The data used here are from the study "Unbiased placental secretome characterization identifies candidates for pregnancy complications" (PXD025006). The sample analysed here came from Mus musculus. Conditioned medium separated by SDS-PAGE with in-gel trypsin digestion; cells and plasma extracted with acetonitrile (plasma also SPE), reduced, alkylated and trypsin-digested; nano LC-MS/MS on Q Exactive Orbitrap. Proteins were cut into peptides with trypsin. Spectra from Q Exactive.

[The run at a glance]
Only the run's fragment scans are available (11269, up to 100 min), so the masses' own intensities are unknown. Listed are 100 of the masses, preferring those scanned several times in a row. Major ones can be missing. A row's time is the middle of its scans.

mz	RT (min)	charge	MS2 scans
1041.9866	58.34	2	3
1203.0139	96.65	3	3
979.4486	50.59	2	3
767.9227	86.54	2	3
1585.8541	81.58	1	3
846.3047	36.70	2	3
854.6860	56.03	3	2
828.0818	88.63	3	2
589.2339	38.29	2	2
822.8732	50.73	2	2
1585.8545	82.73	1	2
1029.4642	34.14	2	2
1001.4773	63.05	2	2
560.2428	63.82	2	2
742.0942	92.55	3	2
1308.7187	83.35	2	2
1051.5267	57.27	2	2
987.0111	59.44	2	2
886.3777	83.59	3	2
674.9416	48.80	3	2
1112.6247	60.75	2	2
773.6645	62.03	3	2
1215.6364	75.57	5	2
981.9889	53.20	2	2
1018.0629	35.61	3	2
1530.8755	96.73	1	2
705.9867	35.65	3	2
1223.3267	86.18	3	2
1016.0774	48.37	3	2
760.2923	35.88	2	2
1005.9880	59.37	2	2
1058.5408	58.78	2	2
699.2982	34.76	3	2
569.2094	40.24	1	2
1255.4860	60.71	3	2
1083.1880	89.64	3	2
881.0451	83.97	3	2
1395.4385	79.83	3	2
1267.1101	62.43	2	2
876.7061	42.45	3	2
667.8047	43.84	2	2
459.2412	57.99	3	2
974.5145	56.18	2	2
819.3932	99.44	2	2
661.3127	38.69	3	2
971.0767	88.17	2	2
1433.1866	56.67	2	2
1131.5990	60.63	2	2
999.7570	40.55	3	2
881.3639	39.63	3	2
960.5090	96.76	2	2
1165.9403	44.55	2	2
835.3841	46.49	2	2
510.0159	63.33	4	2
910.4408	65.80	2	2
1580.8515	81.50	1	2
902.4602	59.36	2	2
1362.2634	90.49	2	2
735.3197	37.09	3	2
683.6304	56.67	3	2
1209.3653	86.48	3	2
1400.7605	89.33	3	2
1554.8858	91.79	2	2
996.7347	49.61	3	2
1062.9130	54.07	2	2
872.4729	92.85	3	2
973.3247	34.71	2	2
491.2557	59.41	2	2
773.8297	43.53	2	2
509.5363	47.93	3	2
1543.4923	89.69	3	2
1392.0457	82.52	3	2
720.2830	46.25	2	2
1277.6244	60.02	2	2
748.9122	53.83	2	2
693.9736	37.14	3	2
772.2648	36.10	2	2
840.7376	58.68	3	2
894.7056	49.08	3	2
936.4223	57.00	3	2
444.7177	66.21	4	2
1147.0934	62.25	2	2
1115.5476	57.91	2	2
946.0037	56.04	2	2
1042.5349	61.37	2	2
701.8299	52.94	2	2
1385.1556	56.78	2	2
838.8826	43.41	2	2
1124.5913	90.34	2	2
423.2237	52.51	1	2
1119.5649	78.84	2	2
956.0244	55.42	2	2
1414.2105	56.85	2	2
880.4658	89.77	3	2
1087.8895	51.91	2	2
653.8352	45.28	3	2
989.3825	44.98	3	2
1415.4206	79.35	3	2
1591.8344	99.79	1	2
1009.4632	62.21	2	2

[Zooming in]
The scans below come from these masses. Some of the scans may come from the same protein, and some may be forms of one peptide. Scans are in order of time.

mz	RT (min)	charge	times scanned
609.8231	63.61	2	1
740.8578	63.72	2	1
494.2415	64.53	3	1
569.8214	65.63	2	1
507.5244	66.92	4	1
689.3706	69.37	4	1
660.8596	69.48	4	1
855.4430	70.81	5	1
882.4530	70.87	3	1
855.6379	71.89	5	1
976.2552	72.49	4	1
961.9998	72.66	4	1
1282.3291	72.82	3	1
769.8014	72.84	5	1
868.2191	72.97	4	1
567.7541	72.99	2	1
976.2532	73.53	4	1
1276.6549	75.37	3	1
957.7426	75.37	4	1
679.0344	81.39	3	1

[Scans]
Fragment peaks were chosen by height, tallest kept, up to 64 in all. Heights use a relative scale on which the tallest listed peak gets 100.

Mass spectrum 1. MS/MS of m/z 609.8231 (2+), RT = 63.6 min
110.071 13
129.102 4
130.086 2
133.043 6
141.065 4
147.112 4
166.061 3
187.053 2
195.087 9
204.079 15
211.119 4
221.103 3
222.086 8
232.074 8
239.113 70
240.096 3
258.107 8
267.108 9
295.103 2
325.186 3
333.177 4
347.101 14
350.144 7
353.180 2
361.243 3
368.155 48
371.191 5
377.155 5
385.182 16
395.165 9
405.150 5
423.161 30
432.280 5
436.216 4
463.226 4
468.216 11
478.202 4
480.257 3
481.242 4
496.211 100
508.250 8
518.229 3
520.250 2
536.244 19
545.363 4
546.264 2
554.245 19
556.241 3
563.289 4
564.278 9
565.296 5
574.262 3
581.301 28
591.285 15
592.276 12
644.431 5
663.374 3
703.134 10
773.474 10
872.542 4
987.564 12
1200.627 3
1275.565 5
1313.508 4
Shortlist:
* C[Carbamidomethyl]ADVEVIATLK, probability 0.90
Source protein: Chemokine subfamily B Cys-X-Cys (Ppbp, Q9EQI5)
Peak labels: y1 147.112, y3 361.243, y4 432.280, y5 545.363, y6 644.431, y7 773.474, y8 872.542, y9 987.564, b2 232.074, b3 347.101, y1-18 129.102, y1-17 130.086, a1 133.043, a2 204.079

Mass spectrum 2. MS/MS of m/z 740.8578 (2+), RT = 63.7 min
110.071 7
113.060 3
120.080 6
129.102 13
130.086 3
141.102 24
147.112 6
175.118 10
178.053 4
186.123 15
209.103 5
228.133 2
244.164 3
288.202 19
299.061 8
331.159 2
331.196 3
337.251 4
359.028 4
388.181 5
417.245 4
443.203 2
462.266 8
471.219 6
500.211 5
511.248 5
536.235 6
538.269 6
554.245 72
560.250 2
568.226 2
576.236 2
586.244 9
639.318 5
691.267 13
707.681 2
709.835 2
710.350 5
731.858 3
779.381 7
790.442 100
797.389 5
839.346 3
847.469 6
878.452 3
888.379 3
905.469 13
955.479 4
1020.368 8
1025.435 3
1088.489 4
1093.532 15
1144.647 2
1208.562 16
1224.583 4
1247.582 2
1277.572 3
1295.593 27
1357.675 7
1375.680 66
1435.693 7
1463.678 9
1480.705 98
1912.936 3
Shortlist:
* GKSDGMDPYIELR, probability 0.99
Source protein: Chemokine subfamily B Cys-X-Cys (Ppbp, Q9EQI5)
Peak labels: y1 175.118, y2 288.202, y3 417.245, y6 790.442, y7 905.469, y9 1093.532, y10 1208.562, y11 1295.593, b2 186.123, b4 388.181, b7 691.267, y9-18^2 538.269, y11-18 1277.572, p 1480.705, int. KSD 331.159

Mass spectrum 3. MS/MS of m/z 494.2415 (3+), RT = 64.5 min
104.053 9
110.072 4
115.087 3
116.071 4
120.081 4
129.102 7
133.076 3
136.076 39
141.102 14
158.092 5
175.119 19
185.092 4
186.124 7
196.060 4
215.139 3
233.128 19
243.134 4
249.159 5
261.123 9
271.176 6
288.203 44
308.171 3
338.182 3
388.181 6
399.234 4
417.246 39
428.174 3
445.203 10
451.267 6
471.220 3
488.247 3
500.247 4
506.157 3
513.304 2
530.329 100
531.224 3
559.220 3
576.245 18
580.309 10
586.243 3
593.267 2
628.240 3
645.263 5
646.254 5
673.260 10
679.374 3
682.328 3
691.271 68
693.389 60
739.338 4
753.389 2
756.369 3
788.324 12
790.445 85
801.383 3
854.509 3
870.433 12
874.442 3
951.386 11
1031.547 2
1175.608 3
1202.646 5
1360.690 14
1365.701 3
Same neutral mass as scan 2, in a different charge state. Shared peaks include that scan's b2, b4, b7, y1, y2, y3 and y6.
Shortlist:
* GKSDGMDPYIELR, probability 0.98
Source protein: Chemokine subfamily B Cys-X-Cys (Ppbp, Q9EQI5)
Peak labels: y1 175.119, y2 288.203, y3 417.246, y4 530.329, y5 693.389, y6 790.445, b2 186.124, b4 388.181, b5 445.203, b6 576.245, b7 691.271, b8 788.324, b9 951.386, y1-17 158.092, y2-17 271.176, y3-18 399.234, y4-17 513.304, b5-17 428.174, b6-17 559.220, b7-18 673.260, int. IE-28 215.139, int. PY-28 233.128, int. IE 243.134, int. PY 261.123, Imm-M 104.053, Imm-Y 136.076

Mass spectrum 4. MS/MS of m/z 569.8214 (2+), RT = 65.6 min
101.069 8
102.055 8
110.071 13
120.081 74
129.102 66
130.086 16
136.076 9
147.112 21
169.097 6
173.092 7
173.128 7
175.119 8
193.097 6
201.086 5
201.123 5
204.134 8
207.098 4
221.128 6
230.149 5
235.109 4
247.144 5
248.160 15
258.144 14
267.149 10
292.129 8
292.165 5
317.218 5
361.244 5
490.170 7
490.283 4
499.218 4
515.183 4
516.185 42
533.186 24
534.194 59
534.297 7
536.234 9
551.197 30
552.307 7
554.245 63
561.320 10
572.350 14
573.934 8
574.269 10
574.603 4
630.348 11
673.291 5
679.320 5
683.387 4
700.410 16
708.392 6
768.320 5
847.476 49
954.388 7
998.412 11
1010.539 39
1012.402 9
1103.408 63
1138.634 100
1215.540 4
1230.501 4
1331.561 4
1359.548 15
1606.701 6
Shortlist:
* KYFQGLLNR, probability 0.99
Source protein: Serum amyloid A-4 protein (Saa4, P31532)
Peak labels: y1 175.119, y5 572.350, y6 700.410, y7 847.476, y8 1010.539, b2 292.165, y6-17 683.387, p 1138.634, Imm-Q 101.069, Imm-F 120.081, Imm-Y 136.076

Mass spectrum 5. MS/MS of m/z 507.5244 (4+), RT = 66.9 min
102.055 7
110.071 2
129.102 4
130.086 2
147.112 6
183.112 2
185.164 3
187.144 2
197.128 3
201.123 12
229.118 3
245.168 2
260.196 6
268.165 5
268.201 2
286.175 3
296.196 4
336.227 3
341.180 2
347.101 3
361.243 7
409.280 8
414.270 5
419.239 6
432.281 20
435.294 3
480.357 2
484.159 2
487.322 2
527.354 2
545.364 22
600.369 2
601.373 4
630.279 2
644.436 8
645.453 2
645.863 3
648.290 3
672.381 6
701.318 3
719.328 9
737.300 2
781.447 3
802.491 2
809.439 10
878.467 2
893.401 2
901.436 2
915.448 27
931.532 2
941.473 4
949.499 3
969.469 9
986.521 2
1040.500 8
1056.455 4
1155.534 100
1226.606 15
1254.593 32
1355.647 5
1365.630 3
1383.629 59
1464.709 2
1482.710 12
Compared with scan 1, the neutral mass is about 808.44 Da heavier. Recurring here: that scan's y1, y3, y4, y5 and y6. Moved by the same mass: scan 1's b2 to 1040.500 (b9 here), b3 to 1155.534 (b10 here).
Shortlist:
* VYRPGVHC[Carbamidomethyl]ADVEVIATLK, probability 0.99
Source protein: Chemokine subfamily B Cys-X-Cys (Ppbp, Q9EQI5)
Peak labels: y1 147.112, y2 260.196, y3 361.243, y4 432.281, y5 545.364, y6 644.436, b3 419.239, b6 672.381, b7 809.439, b8 969.469, b9 1040.500, b10 1155.534, b11 1254.593, b13 1482.710, y1-18 129.102, y1-17 130.086, y4-18 414.270, y5-18 527.354, b12-18 1365.630, b13-18 1464.709, a7 781.447, a8 941.473, a11 1226.606, int. VE-28 201.123, int. VE 229.118, int. IAT-18 268.165, int. IAT 286.175, int. C[Carbamidomethyl]AD 347.101, int. HC[Carbamidomethyl]AD 484.159, Imm-E 102.055, Imm-H 110.071

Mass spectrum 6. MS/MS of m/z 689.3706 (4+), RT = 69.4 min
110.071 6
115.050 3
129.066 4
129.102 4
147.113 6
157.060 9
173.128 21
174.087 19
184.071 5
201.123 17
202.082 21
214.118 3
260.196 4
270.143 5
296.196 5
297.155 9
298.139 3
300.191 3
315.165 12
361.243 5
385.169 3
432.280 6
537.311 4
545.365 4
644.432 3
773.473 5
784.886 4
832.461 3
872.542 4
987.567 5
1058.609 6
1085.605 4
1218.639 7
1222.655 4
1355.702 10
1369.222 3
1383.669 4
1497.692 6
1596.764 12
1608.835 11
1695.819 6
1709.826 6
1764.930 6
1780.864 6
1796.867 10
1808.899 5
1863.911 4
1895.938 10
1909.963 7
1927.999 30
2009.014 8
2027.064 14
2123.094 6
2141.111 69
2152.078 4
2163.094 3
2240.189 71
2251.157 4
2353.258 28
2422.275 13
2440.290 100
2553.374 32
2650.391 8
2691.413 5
Compared with scan 5, this peptide measures about 727.38 Da heavier. Shared peaks include that scan's y1, y2, y3, y4, y5 and y6.
Shortlist:
* NSISLVNVYRPGVHC[Carbamidomethyl]ADVEVIATLK, probability 0.99
Source protein: Chemokine subfamily B Cys-X-Cys (Ppbp, Q9EQI5)
Peak labels: y1 147.113, y2 260.196, y3 361.243, y4 432.280, y5 545.365, y6 644.432, y7 773.473, y8 872.542, y9 987.567, y10 1058.609, y11 1218.639, y12 1355.702, y15 1608.835, y16 1764.930, y17 1927.999, y18 2027.064, y19 2141.111, y20 2240.189, y21 2353.258, y22 2440.290, y23 2553.374, b2 202.082, b3 315.165, y1-18 129.102, y19-18 2123.094, y22-18 2422.275, b2-18 184.071, b3-18 297.155, b3-17 298.139, b4-17 385.169, a2 174.087, int. SI-28 173.128, int. SI 201.123, int. VN 214.118, int. SLV 300.191, Imm-H 110.071

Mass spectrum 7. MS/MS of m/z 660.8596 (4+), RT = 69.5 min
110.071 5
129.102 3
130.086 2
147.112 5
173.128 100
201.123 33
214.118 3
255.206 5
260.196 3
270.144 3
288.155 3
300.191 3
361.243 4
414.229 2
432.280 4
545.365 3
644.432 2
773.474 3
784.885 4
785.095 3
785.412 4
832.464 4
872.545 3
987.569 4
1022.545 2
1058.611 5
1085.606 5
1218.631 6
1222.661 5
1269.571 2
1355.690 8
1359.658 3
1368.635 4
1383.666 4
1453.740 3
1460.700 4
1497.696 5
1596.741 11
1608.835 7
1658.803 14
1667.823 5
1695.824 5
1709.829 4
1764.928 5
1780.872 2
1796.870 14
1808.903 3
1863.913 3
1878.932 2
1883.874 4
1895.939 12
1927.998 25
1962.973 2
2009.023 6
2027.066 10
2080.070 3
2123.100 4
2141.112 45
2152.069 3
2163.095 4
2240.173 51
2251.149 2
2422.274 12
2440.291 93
Compared with scan 6, the neutral mass is about 114.04 Da lighter. Recurring here: that scan's y12, y15, y16, y17, y18, y19, y20 and y22. Shifted by that mass: scan 6's b3 to 201.123 (b2 here).
Shortlist:
* SISLVNVYRPGVHC[Carbamidomethyl]ADVEVIATLK, probability 0.99
Source protein: Chemokine subfamily B Cys-X-Cys (Ppbp, Q9EQI5)
Peak labels: y1 147.112, y2 260.196, y3 361.243, y4 432.280, y5 545.365, y6 644.432, y7 773.474, y8 872.545, y9 987.569, y10 1058.611, y11 1218.631, y12 1355.690, y15 1608.835, y16 1764.928, y17 1927.998, y18 2027.066, y19 2141.112, y20 2240.173, y21^3 785.095, y22 2440.291, b2 201.123, b3 288.155, y1-18 129.102, y1-17 130.086, y19-18 2123.100, y22-18 2422.274, b3-18 270.144, a2 173.128, int. VN 214.118, int. SLV 300.191, Imm-H 110.071

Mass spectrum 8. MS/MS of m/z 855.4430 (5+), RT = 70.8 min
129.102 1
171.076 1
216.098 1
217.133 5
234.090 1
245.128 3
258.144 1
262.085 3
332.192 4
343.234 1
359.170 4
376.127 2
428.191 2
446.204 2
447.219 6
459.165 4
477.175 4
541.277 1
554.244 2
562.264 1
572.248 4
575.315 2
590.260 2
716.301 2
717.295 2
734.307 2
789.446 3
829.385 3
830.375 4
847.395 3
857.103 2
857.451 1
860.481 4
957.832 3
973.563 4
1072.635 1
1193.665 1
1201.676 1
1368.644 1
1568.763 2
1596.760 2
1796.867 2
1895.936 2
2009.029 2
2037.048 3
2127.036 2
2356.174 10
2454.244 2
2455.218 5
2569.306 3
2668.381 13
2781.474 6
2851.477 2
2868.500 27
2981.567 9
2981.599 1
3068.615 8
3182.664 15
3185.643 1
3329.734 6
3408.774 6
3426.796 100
Shortlist:
* C[Carbamidomethyl]TNTISGIPFNSISLVNVYRPGVHC[Carbamidomethyl]ADVEVIATLKN[Deamidated]GQK, probability 0.98
Source protein: Chemokine subfamily B Cys-X-Cys (Ppbp, Q9EQI5)
Peak labels: y3 332.192, y4 447.219, y5 575.315, y7 789.446, y8 860.481, y9 973.563, y10 1072.635, y11 1201.676, y19 2037.048, y23 2569.306, y23^3 857.103, y24 2668.381, y25 2781.474, y26 2868.500, y27 2981.599, y28 3068.615, y29 3182.664, y30 3329.734, y31 3426.796, b2 262.085, b3 376.127, b4 477.175, b5 590.260, b7 734.307, b8 847.395, y1-18 129.102, y2-17 258.144, y26-17 2851.477, y31-18 3408.774, b4-18 459.165, b5-18 572.248, b7-18 716.301, b7-17 717.295, b8-18 829.385, b8-17 830.375, a2 234.090, a5 562.264, int. TN 216.098, int. PF-28 217.133, int. PF 245.128, int. TLK 343.234, int. PFN 359.170, int. PFNS 446.204

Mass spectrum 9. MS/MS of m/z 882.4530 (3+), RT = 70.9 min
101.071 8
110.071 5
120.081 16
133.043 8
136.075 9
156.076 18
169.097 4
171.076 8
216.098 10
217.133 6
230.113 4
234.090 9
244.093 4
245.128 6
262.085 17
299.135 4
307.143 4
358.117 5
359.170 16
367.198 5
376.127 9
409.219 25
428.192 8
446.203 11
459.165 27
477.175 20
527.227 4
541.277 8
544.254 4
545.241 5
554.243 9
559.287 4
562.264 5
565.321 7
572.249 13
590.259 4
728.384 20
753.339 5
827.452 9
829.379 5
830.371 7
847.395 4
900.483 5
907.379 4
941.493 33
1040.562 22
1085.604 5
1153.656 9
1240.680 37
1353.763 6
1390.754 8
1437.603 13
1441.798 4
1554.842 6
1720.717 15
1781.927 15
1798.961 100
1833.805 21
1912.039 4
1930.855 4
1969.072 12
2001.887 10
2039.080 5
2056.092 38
Relative to scan 8, this peptide measures about 1627.84 Da lighter. The peaks in common include that scan's b2, b3, b4, b5 and b8. Moved by the same mass: that scan's y24 to 1040.562 (y9 here), y25 to 1153.656 (y10 here), y26 to 1240.680 (y11 here), y27 to 1353.763 (y12 here), y29 to 1554.842 (y14 here).
Shortlist:
* C[Carbamidomethyl]TNTISGIPFNSISLVNVYRPGVH, probability 0.99
Source protein: Chemokine subfamily B Cys-X-Cys (Ppbp, Q9EQI5)
Peak labels: y1 156.076, y4 409.219, y5 565.321, y6 728.384, y7 827.452, y8 941.493, y9 1040.562, y10 1153.656, y11 1240.680, y12 1353.763, y14 1554.842, y16 1798.961, y17 1912.039, y18 1969.072, y19 2056.092, b2 262.085, b3 376.127, b4 477.175, b5 590.259, b8 847.395, y16-17 1781.927, y19-17 2039.080, b3-18 358.117, b4-18 459.165, b5-18 572.249, b8-18 829.379, b8-17 830.371, a1 133.043, a2 234.090, a5 562.264, int. TN 216.098, int. PF-28 217.133, int. PF 245.128, int. PFN 359.170, int. PFNS 446.203, int. PFNSI 559.287, Imm-H 110.071, Imm-F 120.081, Imm-Y 136.075

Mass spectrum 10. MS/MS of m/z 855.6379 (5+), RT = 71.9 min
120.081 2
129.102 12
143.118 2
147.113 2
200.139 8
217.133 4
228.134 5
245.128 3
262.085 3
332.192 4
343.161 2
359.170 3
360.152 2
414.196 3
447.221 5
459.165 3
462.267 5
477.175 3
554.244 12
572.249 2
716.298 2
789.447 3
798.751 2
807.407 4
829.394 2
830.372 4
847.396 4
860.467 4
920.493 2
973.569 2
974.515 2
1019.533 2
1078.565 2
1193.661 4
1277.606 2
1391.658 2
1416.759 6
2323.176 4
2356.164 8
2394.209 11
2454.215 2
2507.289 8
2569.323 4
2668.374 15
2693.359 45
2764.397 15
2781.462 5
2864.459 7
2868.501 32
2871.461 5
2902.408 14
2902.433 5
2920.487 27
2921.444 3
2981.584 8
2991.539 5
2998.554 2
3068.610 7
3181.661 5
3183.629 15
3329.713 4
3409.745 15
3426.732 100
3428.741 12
Shortlist:
* C[Carbamidomethyl]TNTISGIPFNSISLVNVYRPGVHC[Carbamidomethyl]ADVEVIATLKN[Deamidated]GQK as its M+1 isotope, probability 0.90
Source protein: Chemokine subfamily B Cys-X-Cys (Ppbp, Q9EQI5)
Peak labels: y1 147.113, y3 332.192, y4 447.221, y7 789.447, y9 973.569, y23 2569.323, y24 2668.374, y25 2781.462, y26 2868.501, y27 2981.584, y28 3068.610, y30 3329.713, y31 3426.732, b2 262.085, b4 477.175, b8 847.396, y1-18 129.102, y31-17 3409.745, b4-18 459.165, b5-18 572.249, b7-18 716.298, b8-18 829.394, b8-17 830.372, int. PF-28 217.133, int. PF 245.128, int. PFN 359.170, Imm-F 120.081

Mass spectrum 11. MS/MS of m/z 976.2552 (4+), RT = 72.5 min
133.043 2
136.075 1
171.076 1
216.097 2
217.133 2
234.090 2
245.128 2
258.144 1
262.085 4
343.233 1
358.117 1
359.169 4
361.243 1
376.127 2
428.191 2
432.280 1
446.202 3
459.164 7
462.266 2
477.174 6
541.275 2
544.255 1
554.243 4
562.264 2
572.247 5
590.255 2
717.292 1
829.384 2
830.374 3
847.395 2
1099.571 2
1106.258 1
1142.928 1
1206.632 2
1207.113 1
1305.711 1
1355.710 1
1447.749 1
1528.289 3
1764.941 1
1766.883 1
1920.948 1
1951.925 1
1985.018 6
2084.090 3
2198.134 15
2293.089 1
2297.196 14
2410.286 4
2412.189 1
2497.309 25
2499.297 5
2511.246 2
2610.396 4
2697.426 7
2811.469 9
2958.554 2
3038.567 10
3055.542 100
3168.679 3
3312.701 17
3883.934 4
Shortlist: no peptide assigned

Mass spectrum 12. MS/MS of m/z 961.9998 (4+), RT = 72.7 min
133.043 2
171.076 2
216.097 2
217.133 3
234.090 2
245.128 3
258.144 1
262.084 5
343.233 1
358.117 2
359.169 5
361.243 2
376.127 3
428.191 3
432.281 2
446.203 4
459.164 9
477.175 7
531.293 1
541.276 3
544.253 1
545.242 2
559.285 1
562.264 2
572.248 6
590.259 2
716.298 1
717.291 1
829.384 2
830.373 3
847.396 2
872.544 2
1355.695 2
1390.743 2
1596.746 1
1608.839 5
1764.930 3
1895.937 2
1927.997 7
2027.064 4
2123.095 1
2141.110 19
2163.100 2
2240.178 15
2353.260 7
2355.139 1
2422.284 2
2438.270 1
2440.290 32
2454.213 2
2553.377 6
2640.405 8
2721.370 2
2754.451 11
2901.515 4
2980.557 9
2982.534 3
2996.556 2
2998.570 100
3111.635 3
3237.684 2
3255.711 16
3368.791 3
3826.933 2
Compared with scan 6, this peptide measures about 1090.52 Da heavier. The peaks in common include that scan's y16, y17, y18, y19, y20, y21, y22 and y23.
Shortlist:
* C[Carbamidomethyl]TNTISGIPFNSISLVNVYRPGVHC[Carbamidomethyl]ADVEVIATLK, probability 0.99
Source protein: Chemokine subfamily B Cys-X-Cys (Ppbp, Q9EQI5)
Peak labels: y3 361.243, y4 432.281, y8 872.544, y12 1355.695, y15 1608.839, y16 1764.930, y17 1927.997, y18 2027.064, y19 2141.110, y20 2240.178, y21 2353.260, y22 2440.290, y23 2553.377, y24 2640.405, y25 2754.451, y26 2901.515, y27 2998.570, y28 3111.635, y30 3255.711, y31 3368.791, b2 262.084, b3 376.127, b4 477.175, b5 590.259, b8 847.396, y3-18 343.233, y19-18 2123.095, y22-18 2422.284, y27-18 2980.557, y30-18 3237.684, b3-18 358.117, b4-18 459.164, b5-18 572.248, b7-18 716.298, b7-17 717.291, b8-18 829.384, b8-17 830.373, a1 133.043, a2 234.090, a5 562.264, int. TN 216.097, int. PF-28 217.133, int. PF 245.128, int. ISG 258.144, int. PFN 359.169, int. PFNS 446.203, int. PFNSI 559.285

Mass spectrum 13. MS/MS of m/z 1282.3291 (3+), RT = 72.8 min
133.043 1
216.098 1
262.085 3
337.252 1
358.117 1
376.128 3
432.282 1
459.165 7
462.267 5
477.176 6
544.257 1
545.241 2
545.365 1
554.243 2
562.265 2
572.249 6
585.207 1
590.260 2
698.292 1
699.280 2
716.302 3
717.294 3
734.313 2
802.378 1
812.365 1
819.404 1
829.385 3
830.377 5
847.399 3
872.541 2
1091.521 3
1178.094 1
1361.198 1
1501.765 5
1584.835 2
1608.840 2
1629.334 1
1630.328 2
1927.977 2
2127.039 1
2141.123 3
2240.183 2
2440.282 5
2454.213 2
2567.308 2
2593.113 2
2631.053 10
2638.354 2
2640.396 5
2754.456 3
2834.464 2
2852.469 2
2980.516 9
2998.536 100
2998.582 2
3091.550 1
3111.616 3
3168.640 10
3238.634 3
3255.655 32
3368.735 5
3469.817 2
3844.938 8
Same neutral mass as scan 12, in a different charge state and at about the same time. Recurring here: scan 12's y8, y15, y19, y20, y22, y24, y25 and y27.
Shortlist:
* C[Carbamidomethyl]TNTISGIPFNSISLVNVYRPGVHC[Carbamidomethyl]ADVEVIATLK, probability 0.99
Source protein: Chemokine subfamily B Cys-X-Cys (Ppbp, Q9EQI5)
Peak labels: y4 432.282, y5 545.365, y8 872.541, y15 1608.840, y19 2141.123, y20 2240.183, y22 2440.282, y24 2640.396, y25 2754.456, y27 2998.582, y29^2 1584.835, y32 3469.817, b2 262.085, b3 376.128, b4 477.176, b5 590.260, b7 734.313, b8 847.399, b10 1091.521, b3-18 358.117, b4-18 459.165, b5-18 572.249, b7-18 716.302, b7-17 717.294, b8-18 829.385, b8-17 830.377, a1 133.043, a5 562.265, a8 819.404, int. TN 216.098

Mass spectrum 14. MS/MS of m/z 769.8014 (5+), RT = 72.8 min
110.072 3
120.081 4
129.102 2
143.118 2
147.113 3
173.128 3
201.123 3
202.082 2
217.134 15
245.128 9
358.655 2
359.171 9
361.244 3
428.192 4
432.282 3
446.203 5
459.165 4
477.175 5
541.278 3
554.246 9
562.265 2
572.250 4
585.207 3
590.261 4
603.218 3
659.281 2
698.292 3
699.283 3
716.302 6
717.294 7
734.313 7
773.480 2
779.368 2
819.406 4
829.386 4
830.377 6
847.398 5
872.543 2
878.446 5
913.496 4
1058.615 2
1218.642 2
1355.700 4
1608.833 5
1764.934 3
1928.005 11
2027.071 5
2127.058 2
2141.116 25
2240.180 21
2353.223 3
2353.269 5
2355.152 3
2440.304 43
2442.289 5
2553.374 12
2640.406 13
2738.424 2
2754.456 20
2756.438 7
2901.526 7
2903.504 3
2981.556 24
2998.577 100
The same neutral mass as scan 12, at another charge and at about the same time. Shared peaks include that scan's y20, y21, y22, y23, y24, y25, y26 and y27.
Shortlist:
* C[Carbamidomethyl]TNTISGIPFNSISLVNVYRPGVHC[Carbamidomethyl]ADVEVIATLK, probability 0.99
Source protein: Chemokine subfamily B Cys-X-Cys (Ppbp, Q9EQI5)
Peak labels: y1 147.113, y3 361.244, y4 432.282, y7 773.480, y8 872.543, y10 1058.615, y11 1218.642, y12 1355.700, y15 1608.833, y16 1764.934, y17 1928.005, y18 2027.071, y19 2141.116, y20 2240.180, y21 2353.269, y22 2440.304, y23 2553.374, y24 2640.406, y25 2754.456, y26 2901.526, y27 2998.577, b4 477.175, b5 590.261, b7 734.313, b8 847.398, y1-18 129.102, y27-17 2981.556, b4-18 459.165, b5-18 572.250, b6-18 659.281, b7-18 716.302, b8-18 829.386, b8-17 830.377, a5 562.265, a8 819.406, int. IS-28 173.128, int. IS 201.123, int. NS 202.082, int. PF-28 217.134, int. PF 245.128, int. PFN 359.171, int. PFNS 446.203, Imm-H 110.072, Imm-F 120.081

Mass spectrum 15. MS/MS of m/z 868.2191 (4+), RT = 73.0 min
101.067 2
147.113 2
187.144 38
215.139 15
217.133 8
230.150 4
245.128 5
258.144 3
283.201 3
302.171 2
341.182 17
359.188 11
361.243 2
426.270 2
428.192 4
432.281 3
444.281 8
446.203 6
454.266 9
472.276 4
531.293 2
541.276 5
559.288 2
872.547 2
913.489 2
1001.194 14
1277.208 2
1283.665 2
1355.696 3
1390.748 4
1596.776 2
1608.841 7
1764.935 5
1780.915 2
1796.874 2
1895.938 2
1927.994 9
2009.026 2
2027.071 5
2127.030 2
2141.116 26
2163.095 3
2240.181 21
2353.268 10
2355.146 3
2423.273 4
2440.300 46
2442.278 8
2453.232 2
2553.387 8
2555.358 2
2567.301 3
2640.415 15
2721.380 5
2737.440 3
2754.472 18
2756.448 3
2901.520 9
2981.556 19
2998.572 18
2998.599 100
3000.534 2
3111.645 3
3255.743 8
Compared with scan 13, this peptide measures about 375.12 Da lighter. The peaks in common include scan 13's y8, y15, y19, y20, y22, y24, y25 and y27. Shifted by that mass: that scan's b5 to 215.139 (b2 here), b7 to 359.188 (b4 here), b8 to 472.276 (b5 here).
Shortlist:
* TISGIPFNSISLVNVYRPGVHC[Carbamidomethyl]ADVEVIATLK, probability 0.99
Source protein: Chemokine subfamily B Cys-X-Cys (Ppbp, Q9EQI5)
Peak labels: y1 147.113, y3 361.243, y4 432.281, y8 872.547, y12 1355.696, y15 1608.841, y16 1764.935, y17 1927.994, y18 2027.071, y19 2141.116, y20 2240.181, y21 2353.268, y22 2440.300, y23 2553.387, y24 2640.415, y25 2754.472, y26 2901.520, y27 2998.572, y28 3111.645, y30 3255.743, b2 215.139, b3 302.171, b4 359.188, b5 472.276, y22-17 2423.273, y25-17 2737.440, y27-17 2981.556, b4-18 341.182, b5-18 454.266, a2 187.144, a5 444.281, int. PF-28 217.133, int. PF 245.128, int. ISG 258.144, int. LVNV 426.270, int. PFNS 446.203, int. PFNSI 559.288

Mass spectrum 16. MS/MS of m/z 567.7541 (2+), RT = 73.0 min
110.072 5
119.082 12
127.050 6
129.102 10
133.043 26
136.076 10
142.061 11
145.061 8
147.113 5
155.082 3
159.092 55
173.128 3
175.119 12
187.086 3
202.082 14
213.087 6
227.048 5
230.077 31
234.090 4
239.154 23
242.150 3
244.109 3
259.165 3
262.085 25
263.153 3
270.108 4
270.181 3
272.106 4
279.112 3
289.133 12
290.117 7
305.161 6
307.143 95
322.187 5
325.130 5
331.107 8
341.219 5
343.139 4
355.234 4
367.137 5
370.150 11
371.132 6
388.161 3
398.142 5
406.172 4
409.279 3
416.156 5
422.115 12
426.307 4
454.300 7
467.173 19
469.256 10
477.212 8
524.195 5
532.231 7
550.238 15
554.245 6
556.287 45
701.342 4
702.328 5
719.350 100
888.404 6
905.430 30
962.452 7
Shortlist:
* GDGWYSFFR, probability 0.99
Source protein: Serum amyloid A-4 protein (Saa4, P31532)
Peak labels: y1 175.119, y2 322.187, y3 469.256, y4 556.287, y5 719.350, y6 905.430, y7 962.452, b3 230.077, b4 416.156, y2-17 305.161, y5-18 701.342, y5-17 702.328, y6-17 888.404, b4-18 398.142, a2 145.061, a3 202.082, a4 388.161, int. GW 244.109, Imm-Y 136.076, Imm-W 159.092

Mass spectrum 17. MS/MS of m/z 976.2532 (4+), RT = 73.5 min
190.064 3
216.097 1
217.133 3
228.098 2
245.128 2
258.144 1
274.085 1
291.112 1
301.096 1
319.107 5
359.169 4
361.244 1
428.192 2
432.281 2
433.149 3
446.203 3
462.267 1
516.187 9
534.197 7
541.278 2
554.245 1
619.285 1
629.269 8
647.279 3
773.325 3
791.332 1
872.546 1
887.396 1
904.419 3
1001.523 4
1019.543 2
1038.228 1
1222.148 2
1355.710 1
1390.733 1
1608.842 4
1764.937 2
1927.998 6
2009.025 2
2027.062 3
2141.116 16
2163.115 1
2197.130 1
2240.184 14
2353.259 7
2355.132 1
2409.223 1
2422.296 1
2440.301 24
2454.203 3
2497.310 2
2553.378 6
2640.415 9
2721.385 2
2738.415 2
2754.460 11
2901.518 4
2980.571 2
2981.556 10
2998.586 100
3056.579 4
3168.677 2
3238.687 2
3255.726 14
Against scan 14, the neutral mass is about 57.01 Da heavier. Shared peaks include scan 14's y20, y21, y22, y23, y24, y25, y26 and y27. Shifted by that mass: that scan's b4 to 534.197, b5 to 647.279, b7 to 791.332, b8 to 904.419.
Shortlist:
* [Carbamidomethyl]-C[Carbamidomethyl]TNTISGIPFNSISLVNVYRPGVHC[Carbamidomethyl]ADVEVIATLK, probability 0.75
* anything else, probability 0.25
Source protein: Chemokine subfamily B Cys-X-Cys (Ppbp, Q9EQI5), if the peptide is right
Peak labels: y3 361.244, y4 432.281, y8 872.546, y12 1355.710, y15 1608.842, y16 1764.937, y17 1927.998, y18 2027.062, y19 2141.116, y20 2240.184, y21 2353.259, y22 2440.301, y23 2553.378, y24 2640.415, y25 2754.460, y26 2901.518, y27 2998.586, y29 3168.677, y30 3255.726, b2 319.107, b3 433.149, b4 534.197, b5 647.279, b7 791.332, b8 904.419, y22-18 2422.296, y27-18 2980.571, y27-17 2981.556, y30-17 3238.687, b2-18 301.096, b4-18 516.187, b5-18 629.269, b7-18 773.325, b8-17 887.396, a1 190.064, a2 291.112, a5 619.285, int. TN 216.097, int. PF-28 217.133, int. PF 245.128, int. ISG 258.144, int. PFN 359.169, int. PFNS 446.203

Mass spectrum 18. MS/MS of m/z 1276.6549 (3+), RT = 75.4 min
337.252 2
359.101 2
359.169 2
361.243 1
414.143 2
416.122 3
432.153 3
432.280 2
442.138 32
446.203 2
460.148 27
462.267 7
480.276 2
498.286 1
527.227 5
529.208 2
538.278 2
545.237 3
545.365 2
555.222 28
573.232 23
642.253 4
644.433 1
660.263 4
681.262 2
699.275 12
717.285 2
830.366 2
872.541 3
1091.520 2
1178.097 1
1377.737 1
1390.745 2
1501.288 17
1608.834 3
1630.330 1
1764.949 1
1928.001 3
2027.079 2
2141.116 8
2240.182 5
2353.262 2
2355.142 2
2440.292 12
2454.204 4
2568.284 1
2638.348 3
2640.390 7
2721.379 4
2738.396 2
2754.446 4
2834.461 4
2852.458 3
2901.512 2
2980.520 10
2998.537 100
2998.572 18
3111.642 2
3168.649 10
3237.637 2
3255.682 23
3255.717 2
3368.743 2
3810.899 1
Relative to scan 13, this peptide measures about 17.02 Da lighter. Shared peaks include that scan's y8, y15, y19, y20, y22, y24, y25 and y27. Moved by the same mass: scan 13's b3 to 359.101, b4 to 460.148, b5 to 573.232, b7 to 717.285, b8 to 830.366.
Shortlist:
* C[Pyro-carbamidomethyl]TNTISGIPFNSISLVNVYRPGVHC[Carbamidomethyl]ADVEVIATLK, probability 0.70
* anything else, probability 0.30
Source protein: Chemokine subfamily B Cys-X-Cys (Ppbp, Q9EQI5), if the peptide is right
Peak labels: y3 361.243, y4 432.280, y5 545.365, y6 644.433, y8 872.541, y15 1608.834, y16 1764.949, y17 1928.001, y18 2027.079, y19 2141.116, y20 2240.182, y21 2353.262, y22 2440.292, y24 2640.390, y25 2754.446, y25^2 1377.737, y26 2901.512, y27 2998.572, y28 3111.642, y30 3255.717, b3 359.101, b4 460.148, b5 573.232, b6 660.263, b7 717.285, b8 830.366, b4-18 442.138, b5-18 555.222, b6-18 642.253, b7-18 699.275, a4 432.153, a5 545.237, int. PFN 359.169, int. PFNS 446.203

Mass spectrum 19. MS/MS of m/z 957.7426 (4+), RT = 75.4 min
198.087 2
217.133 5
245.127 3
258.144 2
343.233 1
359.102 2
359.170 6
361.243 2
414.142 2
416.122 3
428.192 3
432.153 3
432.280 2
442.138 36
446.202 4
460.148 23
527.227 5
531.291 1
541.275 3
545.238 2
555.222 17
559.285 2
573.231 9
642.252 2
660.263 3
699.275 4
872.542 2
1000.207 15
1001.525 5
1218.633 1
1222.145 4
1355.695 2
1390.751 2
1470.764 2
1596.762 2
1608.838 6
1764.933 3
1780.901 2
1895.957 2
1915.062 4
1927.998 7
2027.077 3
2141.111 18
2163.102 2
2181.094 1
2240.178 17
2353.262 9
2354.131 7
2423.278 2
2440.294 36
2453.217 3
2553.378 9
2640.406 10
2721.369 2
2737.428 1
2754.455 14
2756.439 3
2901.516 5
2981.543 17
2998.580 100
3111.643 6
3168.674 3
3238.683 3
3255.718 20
Against scan 13, the neutral mass is about 17.02 Da lighter. The peaks in common include that scan's y8, y15, y19, y20, y22, y24, y25 and y27. Moved by the same mass: scan 13's b3 to 359.102, b4 to 460.148, b5 to 573.231.
Shortlist:
* C[Pyro-carbamidomethyl]TNTISGIPFNSISLVNVYRPGVHC[Carbamidomethyl]ADVEVIATLK, probability 0.70
* anything else, probability 0.30
Source protein: Chemokine subfamily B Cys-X-Cys (Ppbp, Q9EQI5), if the peptide is right
Peak labels: y3 361.243, y4 432.280, y8 872.542, y11 1218.633, y12 1355.695, y15 1608.838, y16 1764.933, y17 1927.998, y18 2027.077, y19 2141.111, y20 2240.178, y21 2353.262, y22 2440.294, y23 2553.378, y24 2640.406, y25 2754.455, y26 2901.516, y27 2998.580, y28 3111.643, y29 3168.674, y30 3255.718, b3 359.102, b4 460.148, b5 573.231, b6 660.263, y3-18 343.233, y22-17 2423.278, y25-17 2737.428, y27-17 2981.543, y30-17 3238.683, b4-18 442.138, b5-18 555.222, b6-18 642.252, b7-18 699.275, a4 432.153, a5 545.238, int. PF-28 217.133, int. PF 245.127, int. ISG 258.144, int. PFN 359.170, int. PFNS 446.202, int. PFNSI 559.285

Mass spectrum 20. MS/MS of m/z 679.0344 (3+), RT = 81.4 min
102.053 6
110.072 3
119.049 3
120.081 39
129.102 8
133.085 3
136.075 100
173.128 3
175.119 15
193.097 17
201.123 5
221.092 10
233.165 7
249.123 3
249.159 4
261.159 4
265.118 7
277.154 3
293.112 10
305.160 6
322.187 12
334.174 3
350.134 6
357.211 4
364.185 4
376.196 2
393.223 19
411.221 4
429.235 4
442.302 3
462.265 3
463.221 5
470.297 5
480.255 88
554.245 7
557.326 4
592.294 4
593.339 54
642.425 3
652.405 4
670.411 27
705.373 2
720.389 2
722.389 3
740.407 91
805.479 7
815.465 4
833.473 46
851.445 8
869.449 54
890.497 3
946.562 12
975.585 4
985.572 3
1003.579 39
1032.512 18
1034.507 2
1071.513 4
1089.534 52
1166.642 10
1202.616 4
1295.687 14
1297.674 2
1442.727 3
Shortlist:
* KIDISLYLGYEFLSAFR, probability 0.99
Source protein: Inhibitor of carbonic anhydrase (Inhca, Q9DBD0)
Peak labels: y1 175.119, y2 322.187, y3 393.223, y4 480.255, y5 593.339, y6 740.407, y7 869.449, y8 1032.512, y9 1089.534, y10 1202.616, b3 357.211, b4 470.297, b5 557.326, b6 670.411, b7 833.473, b8 946.562, b9 1003.579, b10 1166.642, b11 1295.687, y2-17 305.160, y3-17 376.196, y6-18 722.389, y7-18 851.445, y9-18 1071.513, b6-18 652.405, b7-18 815.465, b9-18 985.572, a4 442.302, a7 805.479, a9 975.585, int. IS-28 173.128, int. GY-28 193.097, int. IS 201.123, int. GY 221.092, int. FL-28 233.165, int. LY-28 249.159, int. FL 261.159, int. YE-28 265.118, int. LY 277.154, int. YE 293.112, int. YLG 334.174, int. GYE 350.134, int. SLY 364.185, int. IDIS 429.235, Imm-E 102.053, Imm-F 120.081, Imm-Y 136.075

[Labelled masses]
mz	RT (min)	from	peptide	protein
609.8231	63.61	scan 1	C[Carbamidomethyl]ADVEVIATLK	Ppbp
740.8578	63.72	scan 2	GKSDGMDPYIELR	Ppbp
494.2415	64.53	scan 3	GKSDGMDPYIELR	Ppbp
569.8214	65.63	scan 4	KYFQGLLNR	Saa4
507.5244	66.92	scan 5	VYRPGVHC[Carbamidomethyl]ADVEVIATLK	Ppbp
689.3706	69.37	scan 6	NSISLVNVYRPGVHC[Carbamidomethyl]ADVEVIATLK	Ppbp
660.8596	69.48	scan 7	SISLVNVYRPGVHC[Carbamidomethyl]ADVEVIATLK	Ppbp
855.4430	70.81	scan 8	C[Carbamidomethyl]TNTISGIPFNSISLVNVYRPGVHC[Carbamidomethyl]ADVEVIATLKN[Deamidated]GQK	Ppbp
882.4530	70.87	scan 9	C[Carbamidomethyl]TNTISGIPFNSISLVNVYRPGVH	Ppbp
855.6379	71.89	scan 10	C[Carbamidomethyl]TNTISGIPFNSISLVNVYRPGVHC[Carbamidomethyl]ADVEVIATLKN[Deamidated]GQK as its M+1 isotope	Ppbp
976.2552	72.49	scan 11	not assigned	-
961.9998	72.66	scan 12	C[Carbamidomethyl]TNTISGIPFNSISLVNVYRPGVHC[Carbamidomethyl]ADVEVIATLK	Ppbp
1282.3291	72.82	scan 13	C[Carbamidomethyl]TNTISGIPFNSISLVNVYRPGVHC[Carbamidomethyl]ADVEVIATLK	Ppbp
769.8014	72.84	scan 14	C[Carbamidomethyl]TNTISGIPFNSISLVNVYRPGVHC[Carbamidomethyl]ADVEVIATLK	Ppbp
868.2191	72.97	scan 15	TISGIPFNSISLVNVYRPGVHC[Carbamidomethyl]ADVEVIATLK	Ppbp
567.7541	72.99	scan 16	GDGWYSFFR	Saa4
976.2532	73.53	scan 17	[Carbamidomethyl]-C[Carbamidomethyl]TNTISGIPFNSISLVNVYRPGVHC[Carbamidomethyl]ADVEVIATLK (uncertain)	Ppbp, if the peptide is right
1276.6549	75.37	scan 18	C[Pyro-carbamidomethyl]TNTISGIPFNSISLVNVYRPGVHC[Carbamidomethyl]ADVEVIATLK (uncertain)	Ppbp, if the peptide is right
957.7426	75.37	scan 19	C[Pyro-carbamidomethyl]TNTISGIPFNSISLVNVYRPGVHC[Carbamidomethyl]ADVEVIATLK (uncertain)	Ppbp, if the peptide is right
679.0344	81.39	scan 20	KIDISLYLGYEFLSAFR	Inhca

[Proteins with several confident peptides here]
- Scans 1, 2, 3, 5, 6, 7, 8, 9, 10, 12, 13, 14 and 15: 9 peptides of Chemokine subfamily B Cys-X-Cys (Ppbp, Q9EQI5). These scans cover residues 39-51 and 54-92 of its 113 residues. Scans 17, 18 and 19 may belong here too.
- Scans 4 and 16: 2 peptides of Serum amyloid A-4 protein (Saa4, P31532). These scans cover residues 18-26 and 81-89 of its 130 residues.